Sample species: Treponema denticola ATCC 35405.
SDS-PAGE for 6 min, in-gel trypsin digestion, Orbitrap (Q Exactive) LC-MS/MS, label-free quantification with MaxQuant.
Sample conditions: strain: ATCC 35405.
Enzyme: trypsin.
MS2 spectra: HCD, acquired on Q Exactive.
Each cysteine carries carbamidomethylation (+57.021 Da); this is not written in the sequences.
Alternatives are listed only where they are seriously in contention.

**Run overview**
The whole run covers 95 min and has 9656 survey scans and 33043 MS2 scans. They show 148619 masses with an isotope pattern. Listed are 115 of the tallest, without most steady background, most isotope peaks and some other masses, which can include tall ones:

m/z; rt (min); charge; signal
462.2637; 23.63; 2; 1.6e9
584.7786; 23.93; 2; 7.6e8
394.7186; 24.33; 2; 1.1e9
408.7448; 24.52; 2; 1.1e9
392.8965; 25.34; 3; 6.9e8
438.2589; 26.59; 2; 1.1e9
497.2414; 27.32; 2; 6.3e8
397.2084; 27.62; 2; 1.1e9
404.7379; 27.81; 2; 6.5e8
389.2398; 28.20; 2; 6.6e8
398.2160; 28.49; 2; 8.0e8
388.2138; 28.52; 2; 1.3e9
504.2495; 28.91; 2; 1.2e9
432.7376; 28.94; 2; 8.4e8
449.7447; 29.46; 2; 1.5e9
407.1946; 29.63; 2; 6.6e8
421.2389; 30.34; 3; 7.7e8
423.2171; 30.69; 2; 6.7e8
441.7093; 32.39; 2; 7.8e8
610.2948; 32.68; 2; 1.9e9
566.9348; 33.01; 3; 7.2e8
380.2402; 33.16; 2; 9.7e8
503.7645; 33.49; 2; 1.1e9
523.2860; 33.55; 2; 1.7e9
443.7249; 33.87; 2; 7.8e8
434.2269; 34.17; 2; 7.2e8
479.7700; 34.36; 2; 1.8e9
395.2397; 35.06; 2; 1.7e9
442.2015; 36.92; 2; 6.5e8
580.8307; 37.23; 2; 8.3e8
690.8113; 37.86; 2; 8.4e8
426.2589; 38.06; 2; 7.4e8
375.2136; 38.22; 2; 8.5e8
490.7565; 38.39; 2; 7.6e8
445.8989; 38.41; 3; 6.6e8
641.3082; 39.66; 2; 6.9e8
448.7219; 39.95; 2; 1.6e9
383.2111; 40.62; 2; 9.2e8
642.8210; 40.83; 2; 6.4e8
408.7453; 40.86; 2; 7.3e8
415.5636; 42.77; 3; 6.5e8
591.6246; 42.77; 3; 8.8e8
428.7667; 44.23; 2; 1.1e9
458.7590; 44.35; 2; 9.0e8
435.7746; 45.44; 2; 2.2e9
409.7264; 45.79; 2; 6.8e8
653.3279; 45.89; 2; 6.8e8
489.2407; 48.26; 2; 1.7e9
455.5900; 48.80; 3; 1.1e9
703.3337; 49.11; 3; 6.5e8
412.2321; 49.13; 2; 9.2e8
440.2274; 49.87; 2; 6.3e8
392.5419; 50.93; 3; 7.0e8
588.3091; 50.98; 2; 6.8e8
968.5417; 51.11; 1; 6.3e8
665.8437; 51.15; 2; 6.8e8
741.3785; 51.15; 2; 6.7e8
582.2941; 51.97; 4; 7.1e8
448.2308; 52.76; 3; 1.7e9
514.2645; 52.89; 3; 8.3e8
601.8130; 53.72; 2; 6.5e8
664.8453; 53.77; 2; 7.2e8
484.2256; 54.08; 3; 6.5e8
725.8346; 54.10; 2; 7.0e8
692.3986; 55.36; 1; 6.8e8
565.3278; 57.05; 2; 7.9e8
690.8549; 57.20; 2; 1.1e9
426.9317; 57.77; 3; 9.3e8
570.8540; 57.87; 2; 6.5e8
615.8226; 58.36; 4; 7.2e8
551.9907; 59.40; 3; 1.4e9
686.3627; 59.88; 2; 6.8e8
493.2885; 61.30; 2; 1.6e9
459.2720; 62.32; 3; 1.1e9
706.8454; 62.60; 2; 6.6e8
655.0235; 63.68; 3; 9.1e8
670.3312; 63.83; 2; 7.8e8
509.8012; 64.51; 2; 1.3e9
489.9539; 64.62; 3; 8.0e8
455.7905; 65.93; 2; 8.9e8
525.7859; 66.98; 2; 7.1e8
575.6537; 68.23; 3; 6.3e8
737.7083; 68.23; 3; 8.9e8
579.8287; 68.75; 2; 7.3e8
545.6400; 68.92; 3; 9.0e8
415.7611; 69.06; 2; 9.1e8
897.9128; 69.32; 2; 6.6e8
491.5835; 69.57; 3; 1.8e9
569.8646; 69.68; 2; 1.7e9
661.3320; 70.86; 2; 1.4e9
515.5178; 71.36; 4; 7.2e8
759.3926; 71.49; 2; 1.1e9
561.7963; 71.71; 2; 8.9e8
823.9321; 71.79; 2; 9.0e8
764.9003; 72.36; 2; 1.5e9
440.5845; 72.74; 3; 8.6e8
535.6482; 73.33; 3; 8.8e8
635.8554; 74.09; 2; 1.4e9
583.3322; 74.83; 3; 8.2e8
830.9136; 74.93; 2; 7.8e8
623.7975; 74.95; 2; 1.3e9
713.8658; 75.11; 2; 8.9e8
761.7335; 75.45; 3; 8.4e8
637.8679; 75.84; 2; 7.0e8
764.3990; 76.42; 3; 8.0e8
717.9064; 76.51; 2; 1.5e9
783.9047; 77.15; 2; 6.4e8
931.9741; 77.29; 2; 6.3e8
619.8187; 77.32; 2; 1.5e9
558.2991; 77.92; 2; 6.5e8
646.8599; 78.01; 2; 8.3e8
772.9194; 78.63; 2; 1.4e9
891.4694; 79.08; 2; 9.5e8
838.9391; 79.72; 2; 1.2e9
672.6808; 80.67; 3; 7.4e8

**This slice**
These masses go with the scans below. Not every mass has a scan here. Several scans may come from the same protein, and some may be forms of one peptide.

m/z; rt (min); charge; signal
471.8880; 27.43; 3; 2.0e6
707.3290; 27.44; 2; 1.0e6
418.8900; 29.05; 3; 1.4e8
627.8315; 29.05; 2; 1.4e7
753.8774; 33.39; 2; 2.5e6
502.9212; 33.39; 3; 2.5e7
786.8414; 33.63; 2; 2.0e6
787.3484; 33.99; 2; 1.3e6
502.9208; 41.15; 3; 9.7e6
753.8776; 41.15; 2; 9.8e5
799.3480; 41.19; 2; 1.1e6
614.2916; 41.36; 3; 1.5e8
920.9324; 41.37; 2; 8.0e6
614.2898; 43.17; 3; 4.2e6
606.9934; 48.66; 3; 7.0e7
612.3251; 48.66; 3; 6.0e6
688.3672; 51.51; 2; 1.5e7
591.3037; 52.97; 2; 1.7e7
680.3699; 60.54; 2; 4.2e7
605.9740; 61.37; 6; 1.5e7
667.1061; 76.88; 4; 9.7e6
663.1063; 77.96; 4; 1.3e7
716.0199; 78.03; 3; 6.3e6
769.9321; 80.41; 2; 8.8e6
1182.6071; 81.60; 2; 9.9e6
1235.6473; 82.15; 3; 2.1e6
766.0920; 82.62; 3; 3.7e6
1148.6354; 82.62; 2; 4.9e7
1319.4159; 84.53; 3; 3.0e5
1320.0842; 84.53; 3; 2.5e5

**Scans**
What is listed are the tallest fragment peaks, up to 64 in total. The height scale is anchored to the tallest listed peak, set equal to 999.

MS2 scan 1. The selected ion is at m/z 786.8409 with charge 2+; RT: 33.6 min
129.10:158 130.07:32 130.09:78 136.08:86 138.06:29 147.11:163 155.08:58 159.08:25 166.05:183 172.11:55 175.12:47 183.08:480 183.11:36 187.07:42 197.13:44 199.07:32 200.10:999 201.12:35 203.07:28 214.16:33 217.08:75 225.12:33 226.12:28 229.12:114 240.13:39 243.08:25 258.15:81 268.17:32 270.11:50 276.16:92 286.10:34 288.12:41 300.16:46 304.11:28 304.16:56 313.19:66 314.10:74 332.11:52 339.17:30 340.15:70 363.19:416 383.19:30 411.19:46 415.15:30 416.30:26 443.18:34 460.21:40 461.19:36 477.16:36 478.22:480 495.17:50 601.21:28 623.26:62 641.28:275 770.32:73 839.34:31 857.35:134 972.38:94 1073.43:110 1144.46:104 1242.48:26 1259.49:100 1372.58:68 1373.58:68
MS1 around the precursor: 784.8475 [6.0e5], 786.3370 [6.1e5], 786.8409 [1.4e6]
Annotated peaks: 147.11 [y1], 276.16 [y2], 363.19 [y3], 478.22 [y4], 641.28 [y5], 770.32 [y6], 857.35 [y7], 972.38 [y8], 1073.43 [y9], 1144.46 [y10], 1259.49 [y11], 1372.58 [y12], 200.10 [b2], 313.19 [b3], 129.10 [y1-18], 130.09 [y1-17], 258.15 [y2-18], 460.21 [y4-18], 461.19 [y4-17], 623.26 [y5-18], 839.34 [y7-18], 183.08 [b2-17], 411.19 [b4-17], 172.11 [a2], 159.08 [int DA-28], 187.07 [int DA], 199.07 [int TD-18], 201.12 [int LD-28], 203.07 [int DS], 217.08 [int TD], 229.12 [int LD], 270.11 [int DAT-18], 286.10 [int TDS-18], 288.12 [int DAT], 300.16 [int LDA], 304.11 [int TDS], 314.10 [int DSE-18], 332.11 [int DSE], 495.17 [int DSEY], 136.08 [imm(Y)], 1373.58 [y12 M+1]
Call: AQLDATDSEYDSEK selected as M+1
Match confidence: almost certain

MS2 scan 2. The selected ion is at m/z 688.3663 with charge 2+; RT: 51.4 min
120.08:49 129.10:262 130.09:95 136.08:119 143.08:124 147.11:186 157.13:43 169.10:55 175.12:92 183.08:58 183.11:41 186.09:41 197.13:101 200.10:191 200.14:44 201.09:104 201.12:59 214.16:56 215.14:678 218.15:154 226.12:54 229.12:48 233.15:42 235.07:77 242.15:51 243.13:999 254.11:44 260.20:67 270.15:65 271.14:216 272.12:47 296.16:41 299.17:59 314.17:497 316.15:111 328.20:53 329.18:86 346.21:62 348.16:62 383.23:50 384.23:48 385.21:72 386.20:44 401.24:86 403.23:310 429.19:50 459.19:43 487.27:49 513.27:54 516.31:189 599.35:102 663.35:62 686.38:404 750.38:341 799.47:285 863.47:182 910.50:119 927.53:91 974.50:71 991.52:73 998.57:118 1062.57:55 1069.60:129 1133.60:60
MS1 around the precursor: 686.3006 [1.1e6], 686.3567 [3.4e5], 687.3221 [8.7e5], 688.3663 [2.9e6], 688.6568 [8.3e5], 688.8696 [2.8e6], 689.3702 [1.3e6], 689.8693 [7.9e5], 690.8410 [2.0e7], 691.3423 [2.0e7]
Annotated peaks: 147.11 [y1], 218.15 [y2], 346.21 [y3], 403.23 [y4], 516.31 [y5], 663.35 [y6], 750.38 [y7], 863.47 [y8], 991.52 [y9], 1062.57 [y10], 1133.60 [y11], 243.13 [b2], 314.17 [b3], 385.21 [b4], 513.27 [b5], 129.10 [y1-18], 130.09 [y1-17], 200.14 [y2-18], 201.12 [y2-17], 328.20 [y3-18], 329.18 [y3-17], 386.20 [y4-17], 599.35 [y6-64], 686.38 [y7-64], 799.47 [y8-64], 927.53 [y9-64], 974.50 [y9-17], 998.57 [y10-64], 1069.60 [y11-64], 296.16 [b3-18], 215.14 [a2], 143.08 [int AA], 183.08 [int EA-18], 186.09 [int GQ], 200.10 [int AQ], 201.09 [int EA], 214.16 [int QI-28], 235.07 [int SM[+15.9949]], 242.15 [int QI], 254.11 [int EAA-18], 271.14 [int AAQ], 272.12 [int EAA], 299.17 [int LGQ], 348.16 [int ISM[+15.9949]], 384.23 [int AAQI]
Call: LEAAQISM[+15.9949]LGQAK
Match confidence: almost certain

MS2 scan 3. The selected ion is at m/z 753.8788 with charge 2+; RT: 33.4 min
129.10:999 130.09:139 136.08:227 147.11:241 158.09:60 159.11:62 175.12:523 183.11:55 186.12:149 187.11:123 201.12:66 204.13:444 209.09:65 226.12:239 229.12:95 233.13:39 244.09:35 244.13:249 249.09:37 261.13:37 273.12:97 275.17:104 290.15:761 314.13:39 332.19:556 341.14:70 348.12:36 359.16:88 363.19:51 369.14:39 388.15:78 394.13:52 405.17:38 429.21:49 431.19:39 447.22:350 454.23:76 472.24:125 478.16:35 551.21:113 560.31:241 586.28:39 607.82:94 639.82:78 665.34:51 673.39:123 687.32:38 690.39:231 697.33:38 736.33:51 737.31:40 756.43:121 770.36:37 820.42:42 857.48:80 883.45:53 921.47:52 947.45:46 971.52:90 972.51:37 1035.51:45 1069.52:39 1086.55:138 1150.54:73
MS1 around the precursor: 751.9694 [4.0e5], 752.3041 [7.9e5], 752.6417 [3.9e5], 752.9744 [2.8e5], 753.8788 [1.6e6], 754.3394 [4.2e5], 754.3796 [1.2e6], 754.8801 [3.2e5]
Annotated peaks: 147.11 [y1], 204.13 [y2], 275.17 [y3], 332.19 [y4], 447.22 [y5], 560.31 [y6], 673.39 [y7], 820.42 [y8], 921.47 [y9], 1035.51 [y10], 1150.54 [y11], 639.82 [y12^2], 697.33 [y13^2], 229.12 [b2], 472.24 [b4], 586.28 [b5], 687.32 [b6], 947.45 [b8], 129.10 [y1-18], 130.09 [y1-17], 186.12 [y2-18], 187.11 [y2-17], 429.21 [y5-18], 756.43 [y8-64], 857.48 [y9-64], 971.52 [y10-64], 1086.55 [y11-64], 607.82 [y12-64^2], 665.34 [y13-64^2], 454.23 [b4-18], 770.36 [b7-64], 883.45 [b8-64], 201.12 [a2], 244.09 [int DGA], 359.16 [int DKD], 478.16 [int DNTM[+15.9949]]
Call: IDKDNTM[+15.9949]IIDGAGK
Match confidence: almost certain

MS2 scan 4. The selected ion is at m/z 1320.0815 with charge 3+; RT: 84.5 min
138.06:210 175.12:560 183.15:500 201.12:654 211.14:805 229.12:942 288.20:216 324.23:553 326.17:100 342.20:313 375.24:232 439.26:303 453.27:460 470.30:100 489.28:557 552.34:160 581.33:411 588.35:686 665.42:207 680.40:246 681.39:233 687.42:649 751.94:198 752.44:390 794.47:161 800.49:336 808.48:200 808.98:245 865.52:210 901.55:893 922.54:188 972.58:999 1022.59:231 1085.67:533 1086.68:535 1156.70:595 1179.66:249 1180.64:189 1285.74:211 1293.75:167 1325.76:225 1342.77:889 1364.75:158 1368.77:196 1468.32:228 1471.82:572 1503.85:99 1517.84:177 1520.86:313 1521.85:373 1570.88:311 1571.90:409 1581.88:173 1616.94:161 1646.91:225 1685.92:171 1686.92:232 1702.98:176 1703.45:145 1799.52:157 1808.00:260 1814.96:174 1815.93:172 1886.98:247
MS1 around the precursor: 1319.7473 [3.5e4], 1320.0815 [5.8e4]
Annotated peaks: 175.12 [y1], 288.20 [y2], 375.24 [y3], 489.28 [y4], 588.35 [y5], 687.42 [y6], 800.49 [y7], 901.55 [y8], 972.58 [y9], 1085.67 [y10], 1156.70 [y11], 1285.74 [y12], 1342.77 [y13], 1471.82 [y14], 1570.88 [y15], 1685.92 [y16], 1814.96 [y17], 1468.32 [y28^2], 1517.84 [y29^2], 1581.88 [y30^2], 1808.00 [y34^2], 229.12 [b2], 342.20 [b3], 439.26 [b4], 552.34 [b5], 665.42 [b6], 794.47 [b7], 1799.52 [y34-17^2], 201.12 [a2], 183.15 [int LP-28], 211.14 [int LP], 324.23 [int LLP], 453.27 [int PLLE], 581.33 [int PLLEQ], 680.40 [int PLLEQV], 1086.68 [y10 M+1], 1686.92 [y16 M+1]
Call: DLLPLLEQVAQ[+0.9840]SGRPLLIIAEDVEGEALATLVVNSLR selected as M+2
Match confidence: more likely than not
Lower-ranked matches: DLLPLLEQVAQSGRPLLIIAEDVEGEALATLVVNSLR selected as M+3 - less likely
Deamidation and a 13C precursor both add about 1 Da.

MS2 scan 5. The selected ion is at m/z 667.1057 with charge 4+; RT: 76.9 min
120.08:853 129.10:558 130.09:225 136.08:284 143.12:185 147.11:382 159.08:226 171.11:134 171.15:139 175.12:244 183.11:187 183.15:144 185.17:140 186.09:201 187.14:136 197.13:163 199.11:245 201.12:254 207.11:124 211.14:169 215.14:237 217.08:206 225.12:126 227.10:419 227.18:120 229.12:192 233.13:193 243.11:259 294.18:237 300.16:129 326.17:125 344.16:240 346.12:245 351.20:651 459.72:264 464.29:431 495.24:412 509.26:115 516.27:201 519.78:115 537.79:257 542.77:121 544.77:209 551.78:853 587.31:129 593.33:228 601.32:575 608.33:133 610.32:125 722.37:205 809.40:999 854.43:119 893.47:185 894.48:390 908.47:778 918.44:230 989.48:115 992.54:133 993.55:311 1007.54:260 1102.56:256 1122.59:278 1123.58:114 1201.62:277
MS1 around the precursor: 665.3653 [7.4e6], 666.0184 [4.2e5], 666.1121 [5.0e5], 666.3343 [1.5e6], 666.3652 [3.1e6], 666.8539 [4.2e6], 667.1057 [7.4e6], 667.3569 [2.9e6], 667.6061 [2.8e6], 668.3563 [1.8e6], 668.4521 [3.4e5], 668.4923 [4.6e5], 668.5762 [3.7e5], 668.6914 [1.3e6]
Annotated peaks: 147.11 [y1], 294.18 [y2], 351.20 [y3], 464.29 [y4], 593.33 [y5], 722.37 [y6], 809.40 [y7], 908.47 [y8], 1007.54 [y9], 918.44 [b7], 459.72 [b7^2], 516.27 [b8^2], 1102.56 [b9], 551.78 [b9^2], 1201.62 [b10], 601.32 [b10^2], 129.10 [y1-18], 130.09 [y1-17], 542.77 [b9-18^2], 143.12 [int AV-28], 159.08 [int TG], 171.11 [int AV], 186.09 [int GQ], 187.14 [int LT-28], 197.13 [int LT-18], 201.12 [int DI-28], 215.14 [int LT], 217.08 [int SE], 229.12 [int DI], 243.11 [int GGQ], 300.16 [int DIA], 344.16 [int TGGQ], 346.12 [int SEE], 120.08 [imm(F)]
Call: RKEM[+15.9949]LEDIAVLTGGQVVSEELGFK selected as M+1
Match confidence: almost certain

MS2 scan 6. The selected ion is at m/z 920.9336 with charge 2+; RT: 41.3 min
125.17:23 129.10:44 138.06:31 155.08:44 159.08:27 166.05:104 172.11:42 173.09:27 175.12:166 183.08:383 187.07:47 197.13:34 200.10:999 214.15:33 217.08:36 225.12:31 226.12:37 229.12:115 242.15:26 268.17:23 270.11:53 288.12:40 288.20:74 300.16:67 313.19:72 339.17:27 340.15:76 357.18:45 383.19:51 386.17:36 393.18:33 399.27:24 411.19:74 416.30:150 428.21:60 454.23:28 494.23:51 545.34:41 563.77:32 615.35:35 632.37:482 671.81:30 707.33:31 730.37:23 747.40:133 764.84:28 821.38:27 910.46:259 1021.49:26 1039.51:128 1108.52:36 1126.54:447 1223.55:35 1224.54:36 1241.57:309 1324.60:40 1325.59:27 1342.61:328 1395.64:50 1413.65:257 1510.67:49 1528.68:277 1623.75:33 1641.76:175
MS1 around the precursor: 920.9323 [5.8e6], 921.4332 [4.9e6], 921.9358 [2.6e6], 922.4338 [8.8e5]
Annotated peaks: 175.12 [y1], 288.20 [y2], 416.30 [y3], 545.34 [y4], 632.37 [y5], 747.40 [y6], 910.46 [y7], 1039.51 [y8], 1126.54 [y9], 563.77 [y9^2], 1241.57 [y10], 1342.61 [y11], 671.81 [y11^2], 1413.65 [y12], 707.33 [y12^2], 1528.68 [y13], 764.84 [y13^2], 1641.76 [y14], 821.38 [y14^2], 200.10 [b2], 313.19 [b3], 428.21 [b4], 399.27 [y3-17], 615.35 [y5-17], 730.37 [y6-17], 1021.49 [y8-18], 1108.52 [y9-18], 1223.55 [y10-18], 1224.54 [y10-17], 1324.60 [y11-18], 1325.59 [y11-17], 1395.64 [y12-18], 1510.67 [y13-18], 1623.75 [y14-18], 183.08 [b2-17], 411.19 [b4-17], 172.11 [a2], 155.08 [int AT-18], 159.08 [int DA-28], 173.09 [int AT], 187.07 [int DA], 214.15 [int QL-28], 217.08 [int TD], 229.12 [int LD], 242.15 [int QL], 270.11 [int DAT-18], 288.12 [int DAT], 300.16 [int LDA], 357.18 [int QLD]
Call: AQLDATDSEYDSEKLR
Match confidence: almost certain

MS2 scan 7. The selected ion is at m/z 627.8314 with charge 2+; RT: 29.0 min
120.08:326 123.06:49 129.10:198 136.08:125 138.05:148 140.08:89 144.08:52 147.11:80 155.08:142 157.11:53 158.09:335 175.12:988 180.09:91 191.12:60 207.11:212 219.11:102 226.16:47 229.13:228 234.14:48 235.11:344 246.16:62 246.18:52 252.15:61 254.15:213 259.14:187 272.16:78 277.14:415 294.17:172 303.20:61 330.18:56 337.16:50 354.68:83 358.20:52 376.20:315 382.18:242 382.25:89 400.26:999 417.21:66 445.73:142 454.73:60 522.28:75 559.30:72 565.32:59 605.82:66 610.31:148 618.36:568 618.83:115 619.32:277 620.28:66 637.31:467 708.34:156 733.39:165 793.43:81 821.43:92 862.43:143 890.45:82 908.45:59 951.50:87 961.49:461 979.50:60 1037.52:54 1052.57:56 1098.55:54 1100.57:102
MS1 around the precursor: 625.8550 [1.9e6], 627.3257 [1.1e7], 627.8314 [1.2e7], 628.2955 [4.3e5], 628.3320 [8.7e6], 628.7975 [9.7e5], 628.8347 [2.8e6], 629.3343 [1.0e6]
Annotated peaks: 175.12 [y1], 618.36 [y6], 733.39 [y7], 862.43 [y8], 961.49 [y9], 559.30 [y10^2], 294.17 [b2], 522.28 [b4], 637.31 [b5], 708.34 [b6], 354.68 [b6^2], 821.43 [b7], 908.45 [b8], 454.73 [b8^2], 979.50 [b9], 157.11 [y1-18], 158.09 [y1-17], 259.14 [y2-17], 330.18 [y3-17], 417.21 [y4-17], 1100.57 [y10-17], 277.14 [b2-17], 620.28 [b5-17], 890.45 [b8-18], 445.73 [b8-18^2], 793.43 [a7], 951.50 [a9], 618.83 [p-18^2], 619.32 [p-17^2], 254.15 [int ALS-18], 272.16 [int ALS]
Call: HRVEDALSATR
Match confidence: almost certain

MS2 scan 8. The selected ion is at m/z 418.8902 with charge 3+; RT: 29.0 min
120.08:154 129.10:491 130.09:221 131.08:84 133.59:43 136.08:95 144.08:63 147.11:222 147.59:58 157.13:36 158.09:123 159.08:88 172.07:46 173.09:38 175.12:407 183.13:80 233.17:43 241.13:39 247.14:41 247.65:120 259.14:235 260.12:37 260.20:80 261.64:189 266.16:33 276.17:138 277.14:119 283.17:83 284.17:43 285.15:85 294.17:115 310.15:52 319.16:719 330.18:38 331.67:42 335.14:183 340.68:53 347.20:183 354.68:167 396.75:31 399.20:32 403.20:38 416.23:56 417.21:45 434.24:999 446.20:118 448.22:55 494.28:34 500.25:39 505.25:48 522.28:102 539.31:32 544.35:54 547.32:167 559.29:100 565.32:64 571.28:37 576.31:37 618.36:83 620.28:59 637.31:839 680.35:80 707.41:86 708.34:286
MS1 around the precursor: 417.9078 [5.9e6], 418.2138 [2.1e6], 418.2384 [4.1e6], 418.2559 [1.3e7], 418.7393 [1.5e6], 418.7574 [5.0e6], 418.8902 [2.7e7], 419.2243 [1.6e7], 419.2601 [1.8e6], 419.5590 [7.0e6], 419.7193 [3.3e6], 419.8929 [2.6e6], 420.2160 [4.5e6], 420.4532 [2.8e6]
The same neutral mass as scan 7, in a different charge state and at about the same time. Recurring here: scan 7's b2, b4, b5, b6, b6^2, y1 and y6.
Annotated peaks: 175.12 [y1], 276.17 [y2], 347.20 [y3], 434.24 [y4], 547.32 [y5], 618.36 [y6], 294.17 [b2], 147.59 [b2^2], 522.28 [b4], 261.64 [b4^2], 637.31 [b5], 319.16 [b5^2], 708.34 [b6], 354.68 [b6^2], 158.09 [y1-17], 259.14 [y2-17], 330.18 [y3-17], 416.23 [y4-18], 417.21 [y4-17], 277.14 [b2-17], 505.25 [b4-17], 620.28 [b5-17], 310.15 [b5-18^2], 494.28 [a4], 680.35 [a6], 131.08 [int SA-28], 159.08 [int SA], 173.09 [int AT], 260.12 [int SAT], 500.25 [int RVED]
Call: HRVEDALSATR
Match confidence: almost certain

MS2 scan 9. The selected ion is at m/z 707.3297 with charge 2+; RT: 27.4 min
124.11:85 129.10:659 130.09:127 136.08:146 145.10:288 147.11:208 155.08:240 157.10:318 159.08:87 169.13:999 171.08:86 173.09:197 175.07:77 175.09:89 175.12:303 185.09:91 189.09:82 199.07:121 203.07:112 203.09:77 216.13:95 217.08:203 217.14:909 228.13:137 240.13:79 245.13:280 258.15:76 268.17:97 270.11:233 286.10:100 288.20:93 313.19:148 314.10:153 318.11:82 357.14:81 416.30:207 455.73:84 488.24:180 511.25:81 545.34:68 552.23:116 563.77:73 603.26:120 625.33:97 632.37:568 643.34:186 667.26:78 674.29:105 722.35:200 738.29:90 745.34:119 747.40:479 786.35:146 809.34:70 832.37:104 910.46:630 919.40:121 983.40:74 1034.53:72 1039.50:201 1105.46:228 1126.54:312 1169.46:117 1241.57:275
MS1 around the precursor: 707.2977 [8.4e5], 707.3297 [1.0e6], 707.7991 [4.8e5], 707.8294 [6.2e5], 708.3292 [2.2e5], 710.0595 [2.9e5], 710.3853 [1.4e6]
Relative to scan 6, this peptide measures about 427.21 Da lighter. Shared peaks include scan 6's y4, y5, y6, y7, y8, y9, y9^2 and y10.
Annotated peaks: 175.12 [y1], 288.20 [y2], 416.30 [y3], 545.34 [y4], 632.37 [y5], 747.40 [y6], 910.46 [y7], 455.73 [y7^2], 1039.50 [y8], 1126.54 [y9], 563.77 [y9^2], 1241.57 [y10], 173.09 [b2], 667.26 [b6], 511.25 [y8-18^2], 155.08 [b2-18], 270.11 [b3-18], 357.14 [b4-18], 145.10 [a2], 136.08 [imm(Y)]
Call: ATDSEYDSEKLR
Match confidence: almost certain

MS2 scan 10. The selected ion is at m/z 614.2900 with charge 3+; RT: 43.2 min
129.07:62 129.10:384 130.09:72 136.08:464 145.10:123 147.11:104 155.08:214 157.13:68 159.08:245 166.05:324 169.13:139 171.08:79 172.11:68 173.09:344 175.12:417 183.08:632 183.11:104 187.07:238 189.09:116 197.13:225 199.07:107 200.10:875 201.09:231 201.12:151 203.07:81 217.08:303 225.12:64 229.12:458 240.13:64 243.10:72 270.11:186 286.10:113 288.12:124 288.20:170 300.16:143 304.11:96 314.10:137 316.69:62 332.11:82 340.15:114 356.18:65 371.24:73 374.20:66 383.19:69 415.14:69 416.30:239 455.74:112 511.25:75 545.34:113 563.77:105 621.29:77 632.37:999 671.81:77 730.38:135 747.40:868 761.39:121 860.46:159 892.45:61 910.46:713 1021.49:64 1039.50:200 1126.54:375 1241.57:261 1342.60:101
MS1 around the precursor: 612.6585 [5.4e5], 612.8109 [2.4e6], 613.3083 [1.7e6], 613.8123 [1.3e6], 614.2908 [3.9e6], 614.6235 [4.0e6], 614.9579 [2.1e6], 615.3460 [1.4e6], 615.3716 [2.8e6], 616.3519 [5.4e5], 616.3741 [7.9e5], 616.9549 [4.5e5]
Same neutral mass as scan 6, in a different charge state, but 2 min later. The peaks in common include scan 6's y6, y7, y8, y9, y9^2, y10, y11 and y11^2.
Annotated peaks: 175.12 [y1], 288.20 [y2], 416.30 [y3], 545.34 [y4], 632.37 [y5], 316.69 [y5^2], 747.40 [y6], 374.20 [y6^2], 910.46 [y7], 455.74 [y7^2], 1039.50 [y8], 1126.54 [y9], 563.77 [y9^2], 1241.57 [y10], 621.29 [y10^2], 1342.60 [y11], 671.81 [y11^2], 200.10 [b2], 730.38 [y6-17], 892.45 [y7-18], 1021.49 [y8-18], 511.25 [y8-18^2], 183.08 [b2-17], 172.11 [a2], 145.10 [int AT-28], 155.08 [int AT-18], 159.08 [int DA-28], 173.09 [int AT], 187.07 [int DA], 189.09 [int TD-28], 199.07 [int TD-18], 201.12 [int LD-28], 203.07 [int DS], 217.08 [int TD], 229.12 [int LD], 270.11 [int DAT-18], 286.10 [int TDS-18], 288.12 [int DAT], 300.16 [int LDA], 304.11 [int TDS], 314.10 [int DSE-18], 332.11 [int DSE], 136.08 [imm(Y)]
Call: AQLDATDSEYDSEKLR
Match confidence: almost certain

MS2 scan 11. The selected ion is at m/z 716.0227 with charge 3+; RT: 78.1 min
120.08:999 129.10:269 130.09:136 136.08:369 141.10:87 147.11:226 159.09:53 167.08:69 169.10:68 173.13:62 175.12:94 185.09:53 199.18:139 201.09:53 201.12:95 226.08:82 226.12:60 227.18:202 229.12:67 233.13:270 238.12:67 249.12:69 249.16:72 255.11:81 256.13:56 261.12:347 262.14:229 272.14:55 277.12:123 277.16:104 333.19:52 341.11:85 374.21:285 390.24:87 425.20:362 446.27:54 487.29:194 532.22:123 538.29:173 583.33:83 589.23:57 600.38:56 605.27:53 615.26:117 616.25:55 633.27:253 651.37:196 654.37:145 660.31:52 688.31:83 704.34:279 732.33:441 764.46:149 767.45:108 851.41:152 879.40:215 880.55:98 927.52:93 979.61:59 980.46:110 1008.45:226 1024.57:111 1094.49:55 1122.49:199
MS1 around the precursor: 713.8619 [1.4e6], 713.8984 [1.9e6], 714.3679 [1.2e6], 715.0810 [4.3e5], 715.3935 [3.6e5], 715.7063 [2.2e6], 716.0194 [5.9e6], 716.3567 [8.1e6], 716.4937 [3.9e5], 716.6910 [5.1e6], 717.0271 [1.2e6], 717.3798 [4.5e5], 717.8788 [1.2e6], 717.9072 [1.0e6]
Annotated peaks: 147.11 [y1], 262.14 [y2], 425.20 [y3], 538.29 [y4], 651.37 [y5], 764.46 [y6], 927.52 [y7], 1024.57 [y8], 272.14 [b2], 532.22 [b4], 633.27 [b5], 732.33 [b6], 879.40 [b7], 1008.45 [b8], 1122.49 [b9], 129.10 [y1-18], 130.09 [y1-17], 255.11 [b2-17], 615.26 [b5-18], 605.27 [a5], 704.34 [a6], 851.41 [a7], 980.46 [a8], 1094.49 [a9], 173.13 [int TV-28], 199.18 [int IL-28], 201.12 [int TV], 227.18 [int IL], 233.13 [int PY-28], 249.12 [int FE-28], 249.16 [int YI-28], 261.12 [int PY], 277.12 [int FE], 277.16 [int YI], 374.21 [int PYI], 390.24 [int YIL], 487.29 [int PYIL], 600.38 [int PYILI], 120.08 [imm(F)], 136.08 [imm(Y)]
Call: DRMETVFENPYILIYDK
Match confidence: almost certain

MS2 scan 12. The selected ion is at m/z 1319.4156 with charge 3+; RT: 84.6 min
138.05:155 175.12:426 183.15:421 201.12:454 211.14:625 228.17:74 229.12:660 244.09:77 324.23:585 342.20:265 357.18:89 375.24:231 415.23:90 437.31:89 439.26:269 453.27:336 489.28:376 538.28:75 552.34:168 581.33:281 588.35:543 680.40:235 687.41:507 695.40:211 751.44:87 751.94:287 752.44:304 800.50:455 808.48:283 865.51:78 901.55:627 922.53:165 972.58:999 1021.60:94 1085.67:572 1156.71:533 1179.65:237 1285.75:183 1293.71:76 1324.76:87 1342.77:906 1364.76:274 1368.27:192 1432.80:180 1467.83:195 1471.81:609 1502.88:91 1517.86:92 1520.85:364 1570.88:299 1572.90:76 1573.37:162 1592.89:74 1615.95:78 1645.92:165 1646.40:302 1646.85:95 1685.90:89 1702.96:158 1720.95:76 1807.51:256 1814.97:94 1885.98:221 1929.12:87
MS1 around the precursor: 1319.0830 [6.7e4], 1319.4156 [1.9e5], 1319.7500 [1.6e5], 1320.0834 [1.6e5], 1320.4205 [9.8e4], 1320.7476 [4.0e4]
Annotated peaks: 175.12 [y1], 375.24 [y3], 489.28 [y4], 588.35 [y5], 687.41 [y6], 800.50 [y7], 901.55 [y8], 972.58 [y9], 1085.67 [y10], 1156.71 [y11], 1285.75 [y12], 1342.77 [y13], 1471.81 [y14], 1570.88 [y15], 1685.90 [y16], 1814.97 [y17], 1885.98 [y18], 1324.76 [y25^2], 1368.27 [y26^2], 1467.83 [y28^2], 1645.92 [y31^2], 1807.51 [y34^2], 229.12 [b2], 342.20 [b3], 439.26 [b4], 552.34 [b5], 922.53 [b8], 1021.60 [b9], 1364.76 [b13], 1520.85 [b14], 201.12 [a2], 183.15 [int LP-28], 211.14 [int LP], 324.23 [int LLP], 357.18 [int EQV], 437.31 [int LLPL], 453.27 [int PLLE], 581.33 [int PLLEQ], 680.40 [int PLLEQV]
Call: DLLPLLEQVAQSGRPLLIIAEDVEGEALATLVVNSLR selected as M+1
Match confidence: almost certain

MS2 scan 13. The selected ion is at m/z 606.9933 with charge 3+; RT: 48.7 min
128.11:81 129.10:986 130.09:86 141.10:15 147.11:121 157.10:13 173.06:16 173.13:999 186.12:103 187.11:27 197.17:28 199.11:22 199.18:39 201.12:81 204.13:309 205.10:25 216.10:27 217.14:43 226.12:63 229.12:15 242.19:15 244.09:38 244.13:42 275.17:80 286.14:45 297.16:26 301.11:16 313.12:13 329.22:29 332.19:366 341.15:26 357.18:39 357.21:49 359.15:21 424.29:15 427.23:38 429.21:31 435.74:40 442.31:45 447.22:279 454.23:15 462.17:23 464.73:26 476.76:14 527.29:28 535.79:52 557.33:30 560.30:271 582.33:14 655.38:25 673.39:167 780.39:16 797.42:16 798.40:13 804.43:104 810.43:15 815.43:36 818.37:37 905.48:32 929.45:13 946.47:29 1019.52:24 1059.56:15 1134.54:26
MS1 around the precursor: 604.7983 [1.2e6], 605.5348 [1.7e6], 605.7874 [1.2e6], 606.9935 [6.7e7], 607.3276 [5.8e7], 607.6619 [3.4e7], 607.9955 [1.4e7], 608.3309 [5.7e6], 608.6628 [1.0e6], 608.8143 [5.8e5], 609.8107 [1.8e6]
Relative to scan 3, this peptide measures about 312.22 Da heavier. The peaks in common include that scan's y1, y2, y3, y4, y5, y6 and y7.
Annotated peaks: 147.11 [y1], 204.13 [y2], 275.17 [y3], 332.19 [y4], 447.22 [y5], 560.30 [y6], 673.39 [y7], 804.43 [y8], 905.48 [y9], 1019.52 [y10], 1134.54 [y11], 201.12 [b2], 329.22 [b3], 442.31 [b4], 557.33 [b5], 129.10 [y1-18], 130.09 [y1-17], 186.12 [y2-18], 187.11 [y2-17], 429.21 [y5-18], 655.38 [y7-18], 424.29 [b4-18], 173.13 [a2], 173.06 [int DG], 216.10 [int NT], 229.12 [int ID], 242.19 [int IK], 244.09 [int DGA], 244.13 [int DK], 286.14 [int IDG], 301.11 [int DGAG], 357.18 [int IDGA], 357.21 [int KID], 462.17 [int DNTM]
Call: SIKIDKDNTMIIDGAGK
Match confidence: almost certain

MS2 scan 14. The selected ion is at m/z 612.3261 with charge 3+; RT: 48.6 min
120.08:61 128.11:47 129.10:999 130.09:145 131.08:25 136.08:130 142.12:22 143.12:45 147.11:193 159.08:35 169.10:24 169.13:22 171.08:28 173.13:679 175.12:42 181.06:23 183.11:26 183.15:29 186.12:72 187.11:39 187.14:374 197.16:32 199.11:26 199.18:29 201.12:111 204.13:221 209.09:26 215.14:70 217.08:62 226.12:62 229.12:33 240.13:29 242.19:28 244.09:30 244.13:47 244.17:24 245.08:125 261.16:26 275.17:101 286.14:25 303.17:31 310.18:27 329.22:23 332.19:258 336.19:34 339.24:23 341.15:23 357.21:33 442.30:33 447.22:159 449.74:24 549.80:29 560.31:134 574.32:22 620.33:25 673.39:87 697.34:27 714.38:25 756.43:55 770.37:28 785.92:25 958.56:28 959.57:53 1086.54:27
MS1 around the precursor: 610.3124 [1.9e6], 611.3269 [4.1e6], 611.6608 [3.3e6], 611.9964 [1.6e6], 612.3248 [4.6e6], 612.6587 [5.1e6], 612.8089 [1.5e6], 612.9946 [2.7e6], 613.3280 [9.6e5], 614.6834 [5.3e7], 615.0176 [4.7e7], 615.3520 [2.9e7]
Against scan 13, the neutral mass is about 16.00 Da heavier. Recurring here: scan 13's b4, y1, y2, y3, y4, y5, y6 and y7.
Annotated peaks: 147.11 [y1], 204.13 [y2], 275.17 [y3], 332.19 [y4], 447.22 [y5], 560.31 [y6], 673.39 [y7], 697.34 [y13^2], 201.12 [b2], 329.22 [b3], 442.30 [b4], 129.10 [y1-18], 130.09 [y1-17], 186.12 [y2-18], 187.11 [y2-17], 756.43 [y8-64], 183.11 [b2-18], 173.13 [a2], 229.12 [int ID], 242.19 [int IK], 244.09 [int DGA], 244.13 [int DK], 286.14 [int IDG], 357.21 [int KID]
Call: SIKIDKDNTM[+15.9949]IIDGAGK
Match confidence: almost certain

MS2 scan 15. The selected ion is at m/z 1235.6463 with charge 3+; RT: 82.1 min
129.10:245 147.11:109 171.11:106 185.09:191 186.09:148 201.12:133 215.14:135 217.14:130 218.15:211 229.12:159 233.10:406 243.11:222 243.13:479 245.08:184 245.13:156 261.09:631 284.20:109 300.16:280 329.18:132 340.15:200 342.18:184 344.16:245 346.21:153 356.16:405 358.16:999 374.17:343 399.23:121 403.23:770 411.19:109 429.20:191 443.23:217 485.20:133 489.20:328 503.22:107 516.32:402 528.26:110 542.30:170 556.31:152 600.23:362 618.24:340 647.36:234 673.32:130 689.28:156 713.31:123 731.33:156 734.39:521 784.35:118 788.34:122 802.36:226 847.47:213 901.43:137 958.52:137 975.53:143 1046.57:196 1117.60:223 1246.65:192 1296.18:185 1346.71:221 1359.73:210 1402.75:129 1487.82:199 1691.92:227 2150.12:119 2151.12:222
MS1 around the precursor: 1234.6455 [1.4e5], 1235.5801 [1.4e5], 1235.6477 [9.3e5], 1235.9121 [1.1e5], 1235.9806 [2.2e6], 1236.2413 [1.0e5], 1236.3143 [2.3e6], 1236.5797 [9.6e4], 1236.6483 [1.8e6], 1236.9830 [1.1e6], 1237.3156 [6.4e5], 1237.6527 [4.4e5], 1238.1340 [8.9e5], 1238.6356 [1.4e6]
Against scan 2, this peptide measures about 2329.20 Da heavier. Shared peaks include that scan's y1, y2, y3, y4 and y5.
Annotated peaks: 147.11 [y1], 218.15 [y2], 346.21 [y3], 403.23 [y4], 516.32 [y5], 647.36 [y6], 734.39 [y7], 847.47 [y8], 975.53 [y9], 1046.57 [y10], 1117.60 [y11], 1246.65 [y12], 1359.73 [y13], 1487.82 [y14], 1691.92 [y16], 2150.12 [y20], 1402.75 [y27^2], 261.09 [b2], 374.17 [b3], 503.22 [b4], 618.24 [b5], 731.33 [b6], 802.36 [b7], 901.43 [b8], 129.10 [y1-18], 201.12 [y2-17], 329.18 [y3-17], 356.16 [b3-18], 485.20 [b4-18], 600.23 [b5-18], 713.31 [b6-18], 784.35 [b7-18], 233.10 [a2], 171.11 [int AV], 186.09 [int GQ], 215.14 [int LT], 217.14 [int ML-28], 229.12 [int DI], 243.11 [int GGQ], 243.13 [int LE], 245.08 [int ED], 245.13 [int ML], 284.20 [int IAV], 300.16 [int DIA], 340.15 [int LED-18], 342.18 [int GGQV], 344.16 [int TGGQ], 358.16 [int LED], 399.23 [int DIAV], 429.20 [int EDIA], 489.20 [int MLED], 2151.12 [y20 M+1]
Call: EMLEDIAVLTGGQVVSEELGFKLEAAQISMLGQAK
Match confidence: almost certain

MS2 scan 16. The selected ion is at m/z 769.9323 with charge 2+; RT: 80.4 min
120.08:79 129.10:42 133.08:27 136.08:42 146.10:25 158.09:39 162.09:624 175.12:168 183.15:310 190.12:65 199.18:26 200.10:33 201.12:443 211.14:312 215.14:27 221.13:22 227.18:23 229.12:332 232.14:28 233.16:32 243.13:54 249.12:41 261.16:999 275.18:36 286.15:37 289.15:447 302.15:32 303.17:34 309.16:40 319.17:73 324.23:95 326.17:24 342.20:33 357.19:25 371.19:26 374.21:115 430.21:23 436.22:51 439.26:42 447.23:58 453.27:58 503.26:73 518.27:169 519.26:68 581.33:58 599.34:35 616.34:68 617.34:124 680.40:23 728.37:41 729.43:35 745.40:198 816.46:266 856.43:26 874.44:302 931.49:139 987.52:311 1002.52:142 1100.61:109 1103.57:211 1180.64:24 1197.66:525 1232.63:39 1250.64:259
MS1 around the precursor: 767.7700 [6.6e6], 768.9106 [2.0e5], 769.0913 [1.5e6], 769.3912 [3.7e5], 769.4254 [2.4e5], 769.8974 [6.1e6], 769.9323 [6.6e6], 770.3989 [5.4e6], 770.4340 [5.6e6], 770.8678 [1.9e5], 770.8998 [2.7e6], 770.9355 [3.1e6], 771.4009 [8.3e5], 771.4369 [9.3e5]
Annotated peaks: 175.12 [y1], 232.14 [y2], 319.17 [y3], 447.23 [y4], 518.27 [y5], 617.34 [y6], 745.40 [y7], 874.44 [y8], 987.52 [y9], 1100.61 [y10], 1197.66 [y11], 229.12 [b2], 342.20 [b3], 439.26 [b4], 158.09 [y1-17], 302.15 [y3-17], 430.21 [y4-17], 728.37 [y7-17], 856.43 [y8-18], 1180.64 [y11-17], 201.12 [a2], 324.23 [int LLP], 371.19 [int LEQ], 453.27 [int PLLE], 581.33 [int PLLEQ], 680.40 [int PLLEQV]
Call: DLLPLLEQVAQSGR
Match confidence: almost certain

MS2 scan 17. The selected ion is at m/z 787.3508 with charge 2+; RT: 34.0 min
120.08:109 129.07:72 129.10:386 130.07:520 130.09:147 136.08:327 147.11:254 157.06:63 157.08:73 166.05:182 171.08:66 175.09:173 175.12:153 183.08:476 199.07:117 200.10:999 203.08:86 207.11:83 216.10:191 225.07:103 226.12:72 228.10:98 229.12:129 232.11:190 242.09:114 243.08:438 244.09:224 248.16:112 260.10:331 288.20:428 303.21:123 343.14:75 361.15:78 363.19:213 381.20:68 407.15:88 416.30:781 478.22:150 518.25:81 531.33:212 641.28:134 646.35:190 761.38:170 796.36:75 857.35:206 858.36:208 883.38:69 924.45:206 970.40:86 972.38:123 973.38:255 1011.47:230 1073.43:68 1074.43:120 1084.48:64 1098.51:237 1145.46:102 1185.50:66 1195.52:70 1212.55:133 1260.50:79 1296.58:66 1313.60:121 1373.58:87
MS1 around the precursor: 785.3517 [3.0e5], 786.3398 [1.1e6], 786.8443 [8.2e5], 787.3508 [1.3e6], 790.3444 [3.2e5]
Annotated peaks: 147.11 [y1], 363.19 [y3], 478.22 [y4], 641.28 [y5], 857.35 [y7], 972.38 [y8], 1073.43 [y9], 200.10 [b2], 129.10 [y1-18], 130.09 [y1-17], 183.08 [b2-17], 136.08 [imm(Y)], 858.36 [y7 M+1], 973.38 [y8 M+1], 1074.43 [y9 M+1]
Call: AQLDATDSEYDSEK selected as M+2
Match confidence: highly likely

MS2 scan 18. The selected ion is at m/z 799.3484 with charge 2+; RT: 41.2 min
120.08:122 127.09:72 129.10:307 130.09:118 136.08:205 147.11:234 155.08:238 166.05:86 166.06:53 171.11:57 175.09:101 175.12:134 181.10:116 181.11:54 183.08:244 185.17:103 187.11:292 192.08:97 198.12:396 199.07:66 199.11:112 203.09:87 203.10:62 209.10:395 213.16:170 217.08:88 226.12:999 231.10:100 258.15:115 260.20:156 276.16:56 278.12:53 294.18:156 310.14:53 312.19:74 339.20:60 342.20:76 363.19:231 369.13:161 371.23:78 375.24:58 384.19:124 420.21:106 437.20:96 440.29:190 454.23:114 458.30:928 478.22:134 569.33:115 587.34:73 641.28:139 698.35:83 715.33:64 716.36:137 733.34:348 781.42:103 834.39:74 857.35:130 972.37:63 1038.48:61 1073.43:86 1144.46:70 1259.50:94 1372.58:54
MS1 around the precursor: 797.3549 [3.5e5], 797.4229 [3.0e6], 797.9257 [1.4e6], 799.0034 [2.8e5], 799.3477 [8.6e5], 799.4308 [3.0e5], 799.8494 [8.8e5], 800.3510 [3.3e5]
Annotated peaks: 147.11 [y1], 276.16 [y2], 363.19 [y3], 478.22 [y4], 641.28 [y5], 857.35 [y7], 972.37 [y8], 1073.43 [y9], 1144.46 [y10], 1259.50 [y11], 1372.58 [y12], 226.12 [b2], 339.20 [b3], 454.23 [b4], 129.10 [y1-18], 130.09 [y1-17], 258.15 [y2-18], 437.20 [b4-17], 198.12 [a2], 136.08 [imm(Y)]
Call: [+26.0157]-AQLDATDSEYDSEK
Match confidence: highly likely

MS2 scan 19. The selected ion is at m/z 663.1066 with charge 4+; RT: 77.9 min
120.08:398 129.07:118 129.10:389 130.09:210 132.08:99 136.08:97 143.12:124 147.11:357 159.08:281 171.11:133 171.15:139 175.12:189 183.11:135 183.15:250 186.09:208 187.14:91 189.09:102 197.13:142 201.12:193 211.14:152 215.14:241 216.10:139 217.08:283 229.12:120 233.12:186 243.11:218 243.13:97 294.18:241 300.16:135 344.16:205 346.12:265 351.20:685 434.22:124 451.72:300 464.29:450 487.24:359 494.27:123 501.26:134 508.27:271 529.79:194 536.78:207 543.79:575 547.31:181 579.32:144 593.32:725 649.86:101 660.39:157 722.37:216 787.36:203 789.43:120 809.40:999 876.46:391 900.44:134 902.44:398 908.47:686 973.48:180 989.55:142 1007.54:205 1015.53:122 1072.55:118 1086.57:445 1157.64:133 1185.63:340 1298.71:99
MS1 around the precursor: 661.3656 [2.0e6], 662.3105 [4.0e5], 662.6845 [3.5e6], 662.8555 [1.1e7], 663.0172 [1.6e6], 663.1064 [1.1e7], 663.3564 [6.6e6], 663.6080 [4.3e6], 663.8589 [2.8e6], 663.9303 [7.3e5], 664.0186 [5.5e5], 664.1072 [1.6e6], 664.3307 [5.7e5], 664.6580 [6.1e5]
Annotated peaks: 147.11 [y1], 294.18 [y2], 351.20 [y3], 464.29 [y4], 722.37 [y6], 809.40 [y7], 908.47 [y8], 1007.54 [y9], 902.44 [b7], 451.72 [b7^2], 1015.53 [b8], 508.27 [b8^2], 543.79 [b9^2], 1185.63 [b10], 1298.71 [b11], 649.86 [b11^2], 129.10 [y1-18], 130.09 [y1-17], 1157.64 [a10], 143.12 [int AV-28], 159.08 [int TG], 171.11 [int AV], 186.09 [int GQ], 187.14 [int LT-28], 189.09 [int SE-28], 197.13 [int LT-18], 201.12 [int DI-28], 215.14 [int LT], 216.10 [int TGG], 217.08 [int SE], 229.12 [int DI], 243.11 [int GGQ], 243.13 [int LE], 300.16 [int DIA], 344.16 [int TGGQ], 346.12 [int SEE], 120.08 [imm(F)]
Call: RKEMLEDIAVLTGGQVVSEELGFK selected as M+1
Match confidence: almost certain

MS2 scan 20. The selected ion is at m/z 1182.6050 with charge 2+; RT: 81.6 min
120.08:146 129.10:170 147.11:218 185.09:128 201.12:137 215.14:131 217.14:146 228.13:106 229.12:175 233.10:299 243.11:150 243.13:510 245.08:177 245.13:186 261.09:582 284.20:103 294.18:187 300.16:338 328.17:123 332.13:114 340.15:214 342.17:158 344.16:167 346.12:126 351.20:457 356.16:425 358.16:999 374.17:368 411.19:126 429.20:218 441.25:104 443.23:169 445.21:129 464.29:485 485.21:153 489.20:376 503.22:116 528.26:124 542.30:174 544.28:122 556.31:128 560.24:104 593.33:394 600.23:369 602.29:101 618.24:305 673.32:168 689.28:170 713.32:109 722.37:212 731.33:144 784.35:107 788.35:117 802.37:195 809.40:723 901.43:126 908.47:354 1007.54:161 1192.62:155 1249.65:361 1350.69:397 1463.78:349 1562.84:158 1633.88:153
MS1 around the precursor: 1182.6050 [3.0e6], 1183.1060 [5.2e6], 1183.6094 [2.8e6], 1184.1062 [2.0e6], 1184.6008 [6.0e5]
Compared with scan 15, this peptide measures about 1340.72 Da lighter. Recurring here: scan 15's b2, b3, b4, b5, b6, b7, b8 and y1. Moved by the same mass: that scan's y16 to 351.20 (y3 here), y20 to 809.40 (y7 here).
Annotated peaks: 147.11 [y1], 294.18 [y2], 351.20 [y3], 464.29 [y4], 593.33 [y5], 722.37 [y6], 809.40 [y7], 908.47 [y8], 1007.54 [y9], 1192.62 [y11], 1249.65 [y12], 1350.69 [y13], 1463.78 [y14], 1562.84 [y15], 1633.88 [y16], 261.09 [b2], 374.17 [b3], 503.22 [b4], 618.24 [b5], 731.33 [b6], 802.37 [b7], 901.43 [b8], 129.10 [y1-18], 356.16 [b3-18], 485.21 [b4-18], 600.23 [b5-18], 713.32 [b6-18], 784.35 [b7-18], 233.10 [a2], 201.12 [int DI-28], 215.14 [int LT], 217.14 [int ML-28], 228.13 [int QV], 229.12 [int DI], 243.11 [int GGQ], 243.13 [int LE], 245.08 [int ED], 245.13 [int ML], 284.20 [int IAV], 300.16 [int DIA], 340.15 [int LED-18], 342.17 [int GGQV], 344.16 [int TGGQ], 346.12 [int SEE], 358.16 [int LED], 429.20 [int EDIA], 489.20 [int MLED], 120.08 [imm(F)]
Call: EMLEDIAVLTGGQVVSEELGFK
Match confidence: almost certain

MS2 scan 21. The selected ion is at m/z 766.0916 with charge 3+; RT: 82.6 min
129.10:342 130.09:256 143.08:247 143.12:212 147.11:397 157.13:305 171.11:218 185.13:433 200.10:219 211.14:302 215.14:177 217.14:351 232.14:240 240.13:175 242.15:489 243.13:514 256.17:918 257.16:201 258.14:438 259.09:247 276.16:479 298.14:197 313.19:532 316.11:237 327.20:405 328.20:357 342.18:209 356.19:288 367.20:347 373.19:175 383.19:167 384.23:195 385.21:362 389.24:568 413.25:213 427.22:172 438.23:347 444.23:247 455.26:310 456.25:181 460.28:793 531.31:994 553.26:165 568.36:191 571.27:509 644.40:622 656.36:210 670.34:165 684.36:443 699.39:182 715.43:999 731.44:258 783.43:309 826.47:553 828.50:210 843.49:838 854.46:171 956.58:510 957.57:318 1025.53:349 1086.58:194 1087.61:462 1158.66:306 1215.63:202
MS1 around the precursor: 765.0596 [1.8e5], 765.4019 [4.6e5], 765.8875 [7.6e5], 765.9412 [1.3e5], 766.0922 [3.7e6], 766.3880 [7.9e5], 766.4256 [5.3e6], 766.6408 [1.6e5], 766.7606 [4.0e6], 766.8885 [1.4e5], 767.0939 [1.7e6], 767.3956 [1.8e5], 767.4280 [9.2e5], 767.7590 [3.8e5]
Annotated peaks: 147.11 [y1], 276.16 [y2], 389.24 [y3], 460.28 [y4], 531.31 [y5], 644.40 [y6], 715.43 [y7], 843.49 [y8], 956.58 [y9], 1087.61 [y10], 1158.66 [y11], 143.08 [b2], 256.17 [b3], 385.21 [b4], 571.27 [b6], 684.36 [b7], 783.43 [b8], 854.46 [b9], 1025.53 [b12], 129.10 [y1-18], 130.09 [y1-17], 258.14 [y2-18], 826.47 [y8-17], 413.25 [y8-18^2], 367.20 [b4-18], 553.26 [b6-18], 656.36 [a7], 143.12 [int GI-28], 157.13 [int AI-28], 171.11 [int GI], 185.13 [int AI], 200.10 [int QA], 215.14 [int IE-28], 242.15 [int IQ], 243.13 [int IE], 259.09 [int EE], 313.19 [int IQA], 316.11 [int EEG], 327.20 [int AIAA], 373.19 [int MIQ], 384.23 [int QAIA], 444.23 [int AMIQ]
Call: AAIEEGIVAGGGLAMIQAIAALEK
Match confidence: almost certain

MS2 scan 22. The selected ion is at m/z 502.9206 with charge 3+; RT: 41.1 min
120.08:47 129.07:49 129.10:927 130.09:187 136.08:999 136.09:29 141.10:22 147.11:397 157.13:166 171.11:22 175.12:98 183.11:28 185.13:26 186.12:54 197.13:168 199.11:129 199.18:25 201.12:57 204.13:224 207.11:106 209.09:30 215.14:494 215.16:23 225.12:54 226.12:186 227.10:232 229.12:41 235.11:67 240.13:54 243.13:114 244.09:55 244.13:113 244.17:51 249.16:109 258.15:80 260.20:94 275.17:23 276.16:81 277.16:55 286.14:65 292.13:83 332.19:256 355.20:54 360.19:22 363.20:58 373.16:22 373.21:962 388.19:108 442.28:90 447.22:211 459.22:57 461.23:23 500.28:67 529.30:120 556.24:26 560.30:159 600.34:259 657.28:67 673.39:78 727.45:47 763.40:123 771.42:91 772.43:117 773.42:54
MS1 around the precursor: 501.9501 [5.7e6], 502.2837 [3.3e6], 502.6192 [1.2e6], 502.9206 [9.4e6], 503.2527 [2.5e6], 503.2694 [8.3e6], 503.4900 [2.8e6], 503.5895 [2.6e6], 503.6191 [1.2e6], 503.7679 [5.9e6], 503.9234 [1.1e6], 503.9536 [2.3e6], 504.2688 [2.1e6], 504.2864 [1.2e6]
The same neutral mass as scan 3, at another charge, but 8 min later. The peaks in common include that scan's b2, y1, y2, y3, y4, y5, y6 and y7.
Annotated peaks: 147.11 [y1], 204.13 [y2], 275.17 [y3], 332.19 [y4], 447.22 [y5], 560.30 [y6], 673.39 [y7], 229.12 [b2], 129.10 [y1-18], 130.09 [y1-17], 186.12 [y2-18], 258.15 [y3-17], 201.12 [a2]
Call: IDKDNTM[+15.9949]IIDGAGK
Match confidence: almost certain

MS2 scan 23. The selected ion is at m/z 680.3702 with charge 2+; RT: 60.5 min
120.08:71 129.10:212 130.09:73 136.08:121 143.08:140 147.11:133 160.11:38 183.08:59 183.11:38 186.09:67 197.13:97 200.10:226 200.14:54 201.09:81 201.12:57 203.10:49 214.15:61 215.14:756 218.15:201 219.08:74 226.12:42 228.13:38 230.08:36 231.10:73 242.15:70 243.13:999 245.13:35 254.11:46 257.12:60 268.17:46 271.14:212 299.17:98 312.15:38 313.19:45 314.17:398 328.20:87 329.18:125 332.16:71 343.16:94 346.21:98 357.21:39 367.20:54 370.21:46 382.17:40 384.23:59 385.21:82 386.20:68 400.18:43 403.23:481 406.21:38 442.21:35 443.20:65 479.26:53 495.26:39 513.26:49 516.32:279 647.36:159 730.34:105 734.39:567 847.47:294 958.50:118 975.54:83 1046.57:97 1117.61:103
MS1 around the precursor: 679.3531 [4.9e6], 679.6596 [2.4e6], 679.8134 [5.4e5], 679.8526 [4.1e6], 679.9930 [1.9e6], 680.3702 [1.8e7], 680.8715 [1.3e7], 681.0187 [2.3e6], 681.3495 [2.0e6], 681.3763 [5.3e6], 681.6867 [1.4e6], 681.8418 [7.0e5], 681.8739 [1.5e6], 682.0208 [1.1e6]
Against scan 2, this peptide measures about 15.99 Da lighter. Shared peaks include that scan's b3, b4, b5, y1, y2, y3, y4 and y5. Moved by the same mass: that scan's y6 to 647.36, y7 to 734.39, y8 to 847.47, y9 to 975.54, y10 to 1046.57.
Annotated peaks: 147.11 [y1], 218.15 [y2], 346.21 [y3], 403.23 [y4], 516.32 [y5], 647.36 [y6], 734.39 [y7], 847.47 [y8], 975.54 [y9], 1046.57 [y10], 1117.61 [y11], 243.13 [b2], 314.17 [b3], 385.21 [b4], 513.26 [b5], 129.10 [y1-18], 130.09 [y1-17], 200.14 [y2-18], 201.12 [y2-17], 328.20 [y3-18], 329.18 [y3-17], 386.20 [y4-17], 958.50 [y9-17], 479.26 [y9-18^2], 367.20 [b4-18], 495.26 [b5-18], 215.14 [a2], 357.21 [a4], 143.08 [int AA], 183.08 [int EA-18], 186.09 [int GQ], 200.10 [int AQ], 201.09 [int EA], 214.15 [int QI-28], 219.08 [int SM], 242.15 [int QI], 245.13 [int ML], 257.12 [int GQA], 271.14 [int AAQ], 299.17 [int LGQ], 313.19 [int AQI], 332.16 [int ISM], 370.21 [int LGQA], 384.23 [int AAQI], 400.18 [int EAAQ]
Call: LEAAQISMLGQAK
Match confidence: almost certain

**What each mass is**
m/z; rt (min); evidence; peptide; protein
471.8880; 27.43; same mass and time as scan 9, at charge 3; ATDSEYDSEKLR; groEL
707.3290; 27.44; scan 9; ATDSEYDSEKLR; groEL
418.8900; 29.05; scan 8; HRVEDALSATR; groEL
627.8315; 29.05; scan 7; HRVEDALSATR; groEL
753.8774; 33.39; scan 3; IDKDNTM[+15.9949]IIDGAGK; groEL
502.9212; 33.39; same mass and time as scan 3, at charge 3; IDKDNTM[+15.9949]IIDGAGK; groEL
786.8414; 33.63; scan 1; AQLDATDSEYDSEK selected as M+1; groEL
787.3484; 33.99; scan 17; AQLDATDSEYDSEK selected as M+2; groEL
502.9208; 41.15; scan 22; IDKDNTM[+15.9949]IIDGAGK; groEL
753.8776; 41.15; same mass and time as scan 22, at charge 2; IDKDNTM[+15.9949]IIDGAGK; groEL
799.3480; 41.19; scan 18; [+26.0157]-AQLDATDSEYDSEK; groEL
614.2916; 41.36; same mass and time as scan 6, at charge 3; AQLDATDSEYDSEKLR; groEL
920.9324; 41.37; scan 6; AQLDATDSEYDSEKLR; groEL
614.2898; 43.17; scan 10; AQLDATDSEYDSEKLR; groEL
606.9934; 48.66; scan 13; SIKIDKDNTMIIDGAGK; groEL
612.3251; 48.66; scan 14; SIKIDKDNTM[+15.9949]IIDGAGK; groEL
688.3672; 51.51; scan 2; LEAAQISM[+15.9949]LGQAK; groEL
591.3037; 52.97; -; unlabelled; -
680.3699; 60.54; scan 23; LEAAQISMLGQAK; groEL
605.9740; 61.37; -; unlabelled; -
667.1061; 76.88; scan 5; RKEM[+15.9949]LEDIAVLTGGQVVSEELGFK selected as M+1; groEL
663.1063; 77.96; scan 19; RKEMLEDIAVLTGGQVVSEELGFK selected as M+1; groEL
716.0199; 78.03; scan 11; DRMETVFENPYILIYDK; groEL
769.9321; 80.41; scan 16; DLLPLLEQVAQSGR; groEL
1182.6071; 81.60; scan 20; EMLEDIAVLTGGQVVSEELGFK; groEL
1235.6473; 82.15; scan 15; EMLEDIAVLTGGQVVSEELGFKLEAAQISMLGQAK; groEL
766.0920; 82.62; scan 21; AAIEEGIVAGGGLAMIQAIAALEK; groEL
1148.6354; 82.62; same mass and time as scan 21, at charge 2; AAIEEGIVAGGGLAMIQAIAALEK; groEL
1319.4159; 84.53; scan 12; DLLPLLEQVAQSGRPLLIIAEDVEGEALATLVVNSLR selected as M+1; groEL
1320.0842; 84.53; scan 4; DLLPLLEQVAQ[+0.9840]SGRPLLIIAEDVEGEALATLVVNSLR selected as M+2 (uncertain); groEL

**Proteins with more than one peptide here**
- Scans 1, 2, 3, 4, 5, 6, 7, 8, 9, 10, 11, 12, 13, 14, 15, 16, 17, 18, 19, 20, 21, 22 and 23: 14 peptides of Chaperonin GroEL (groEL, Q73NH7). These scans cover residues 208-224, 231-267, 284-337, 350-365 and 393-427 of its 544 residues.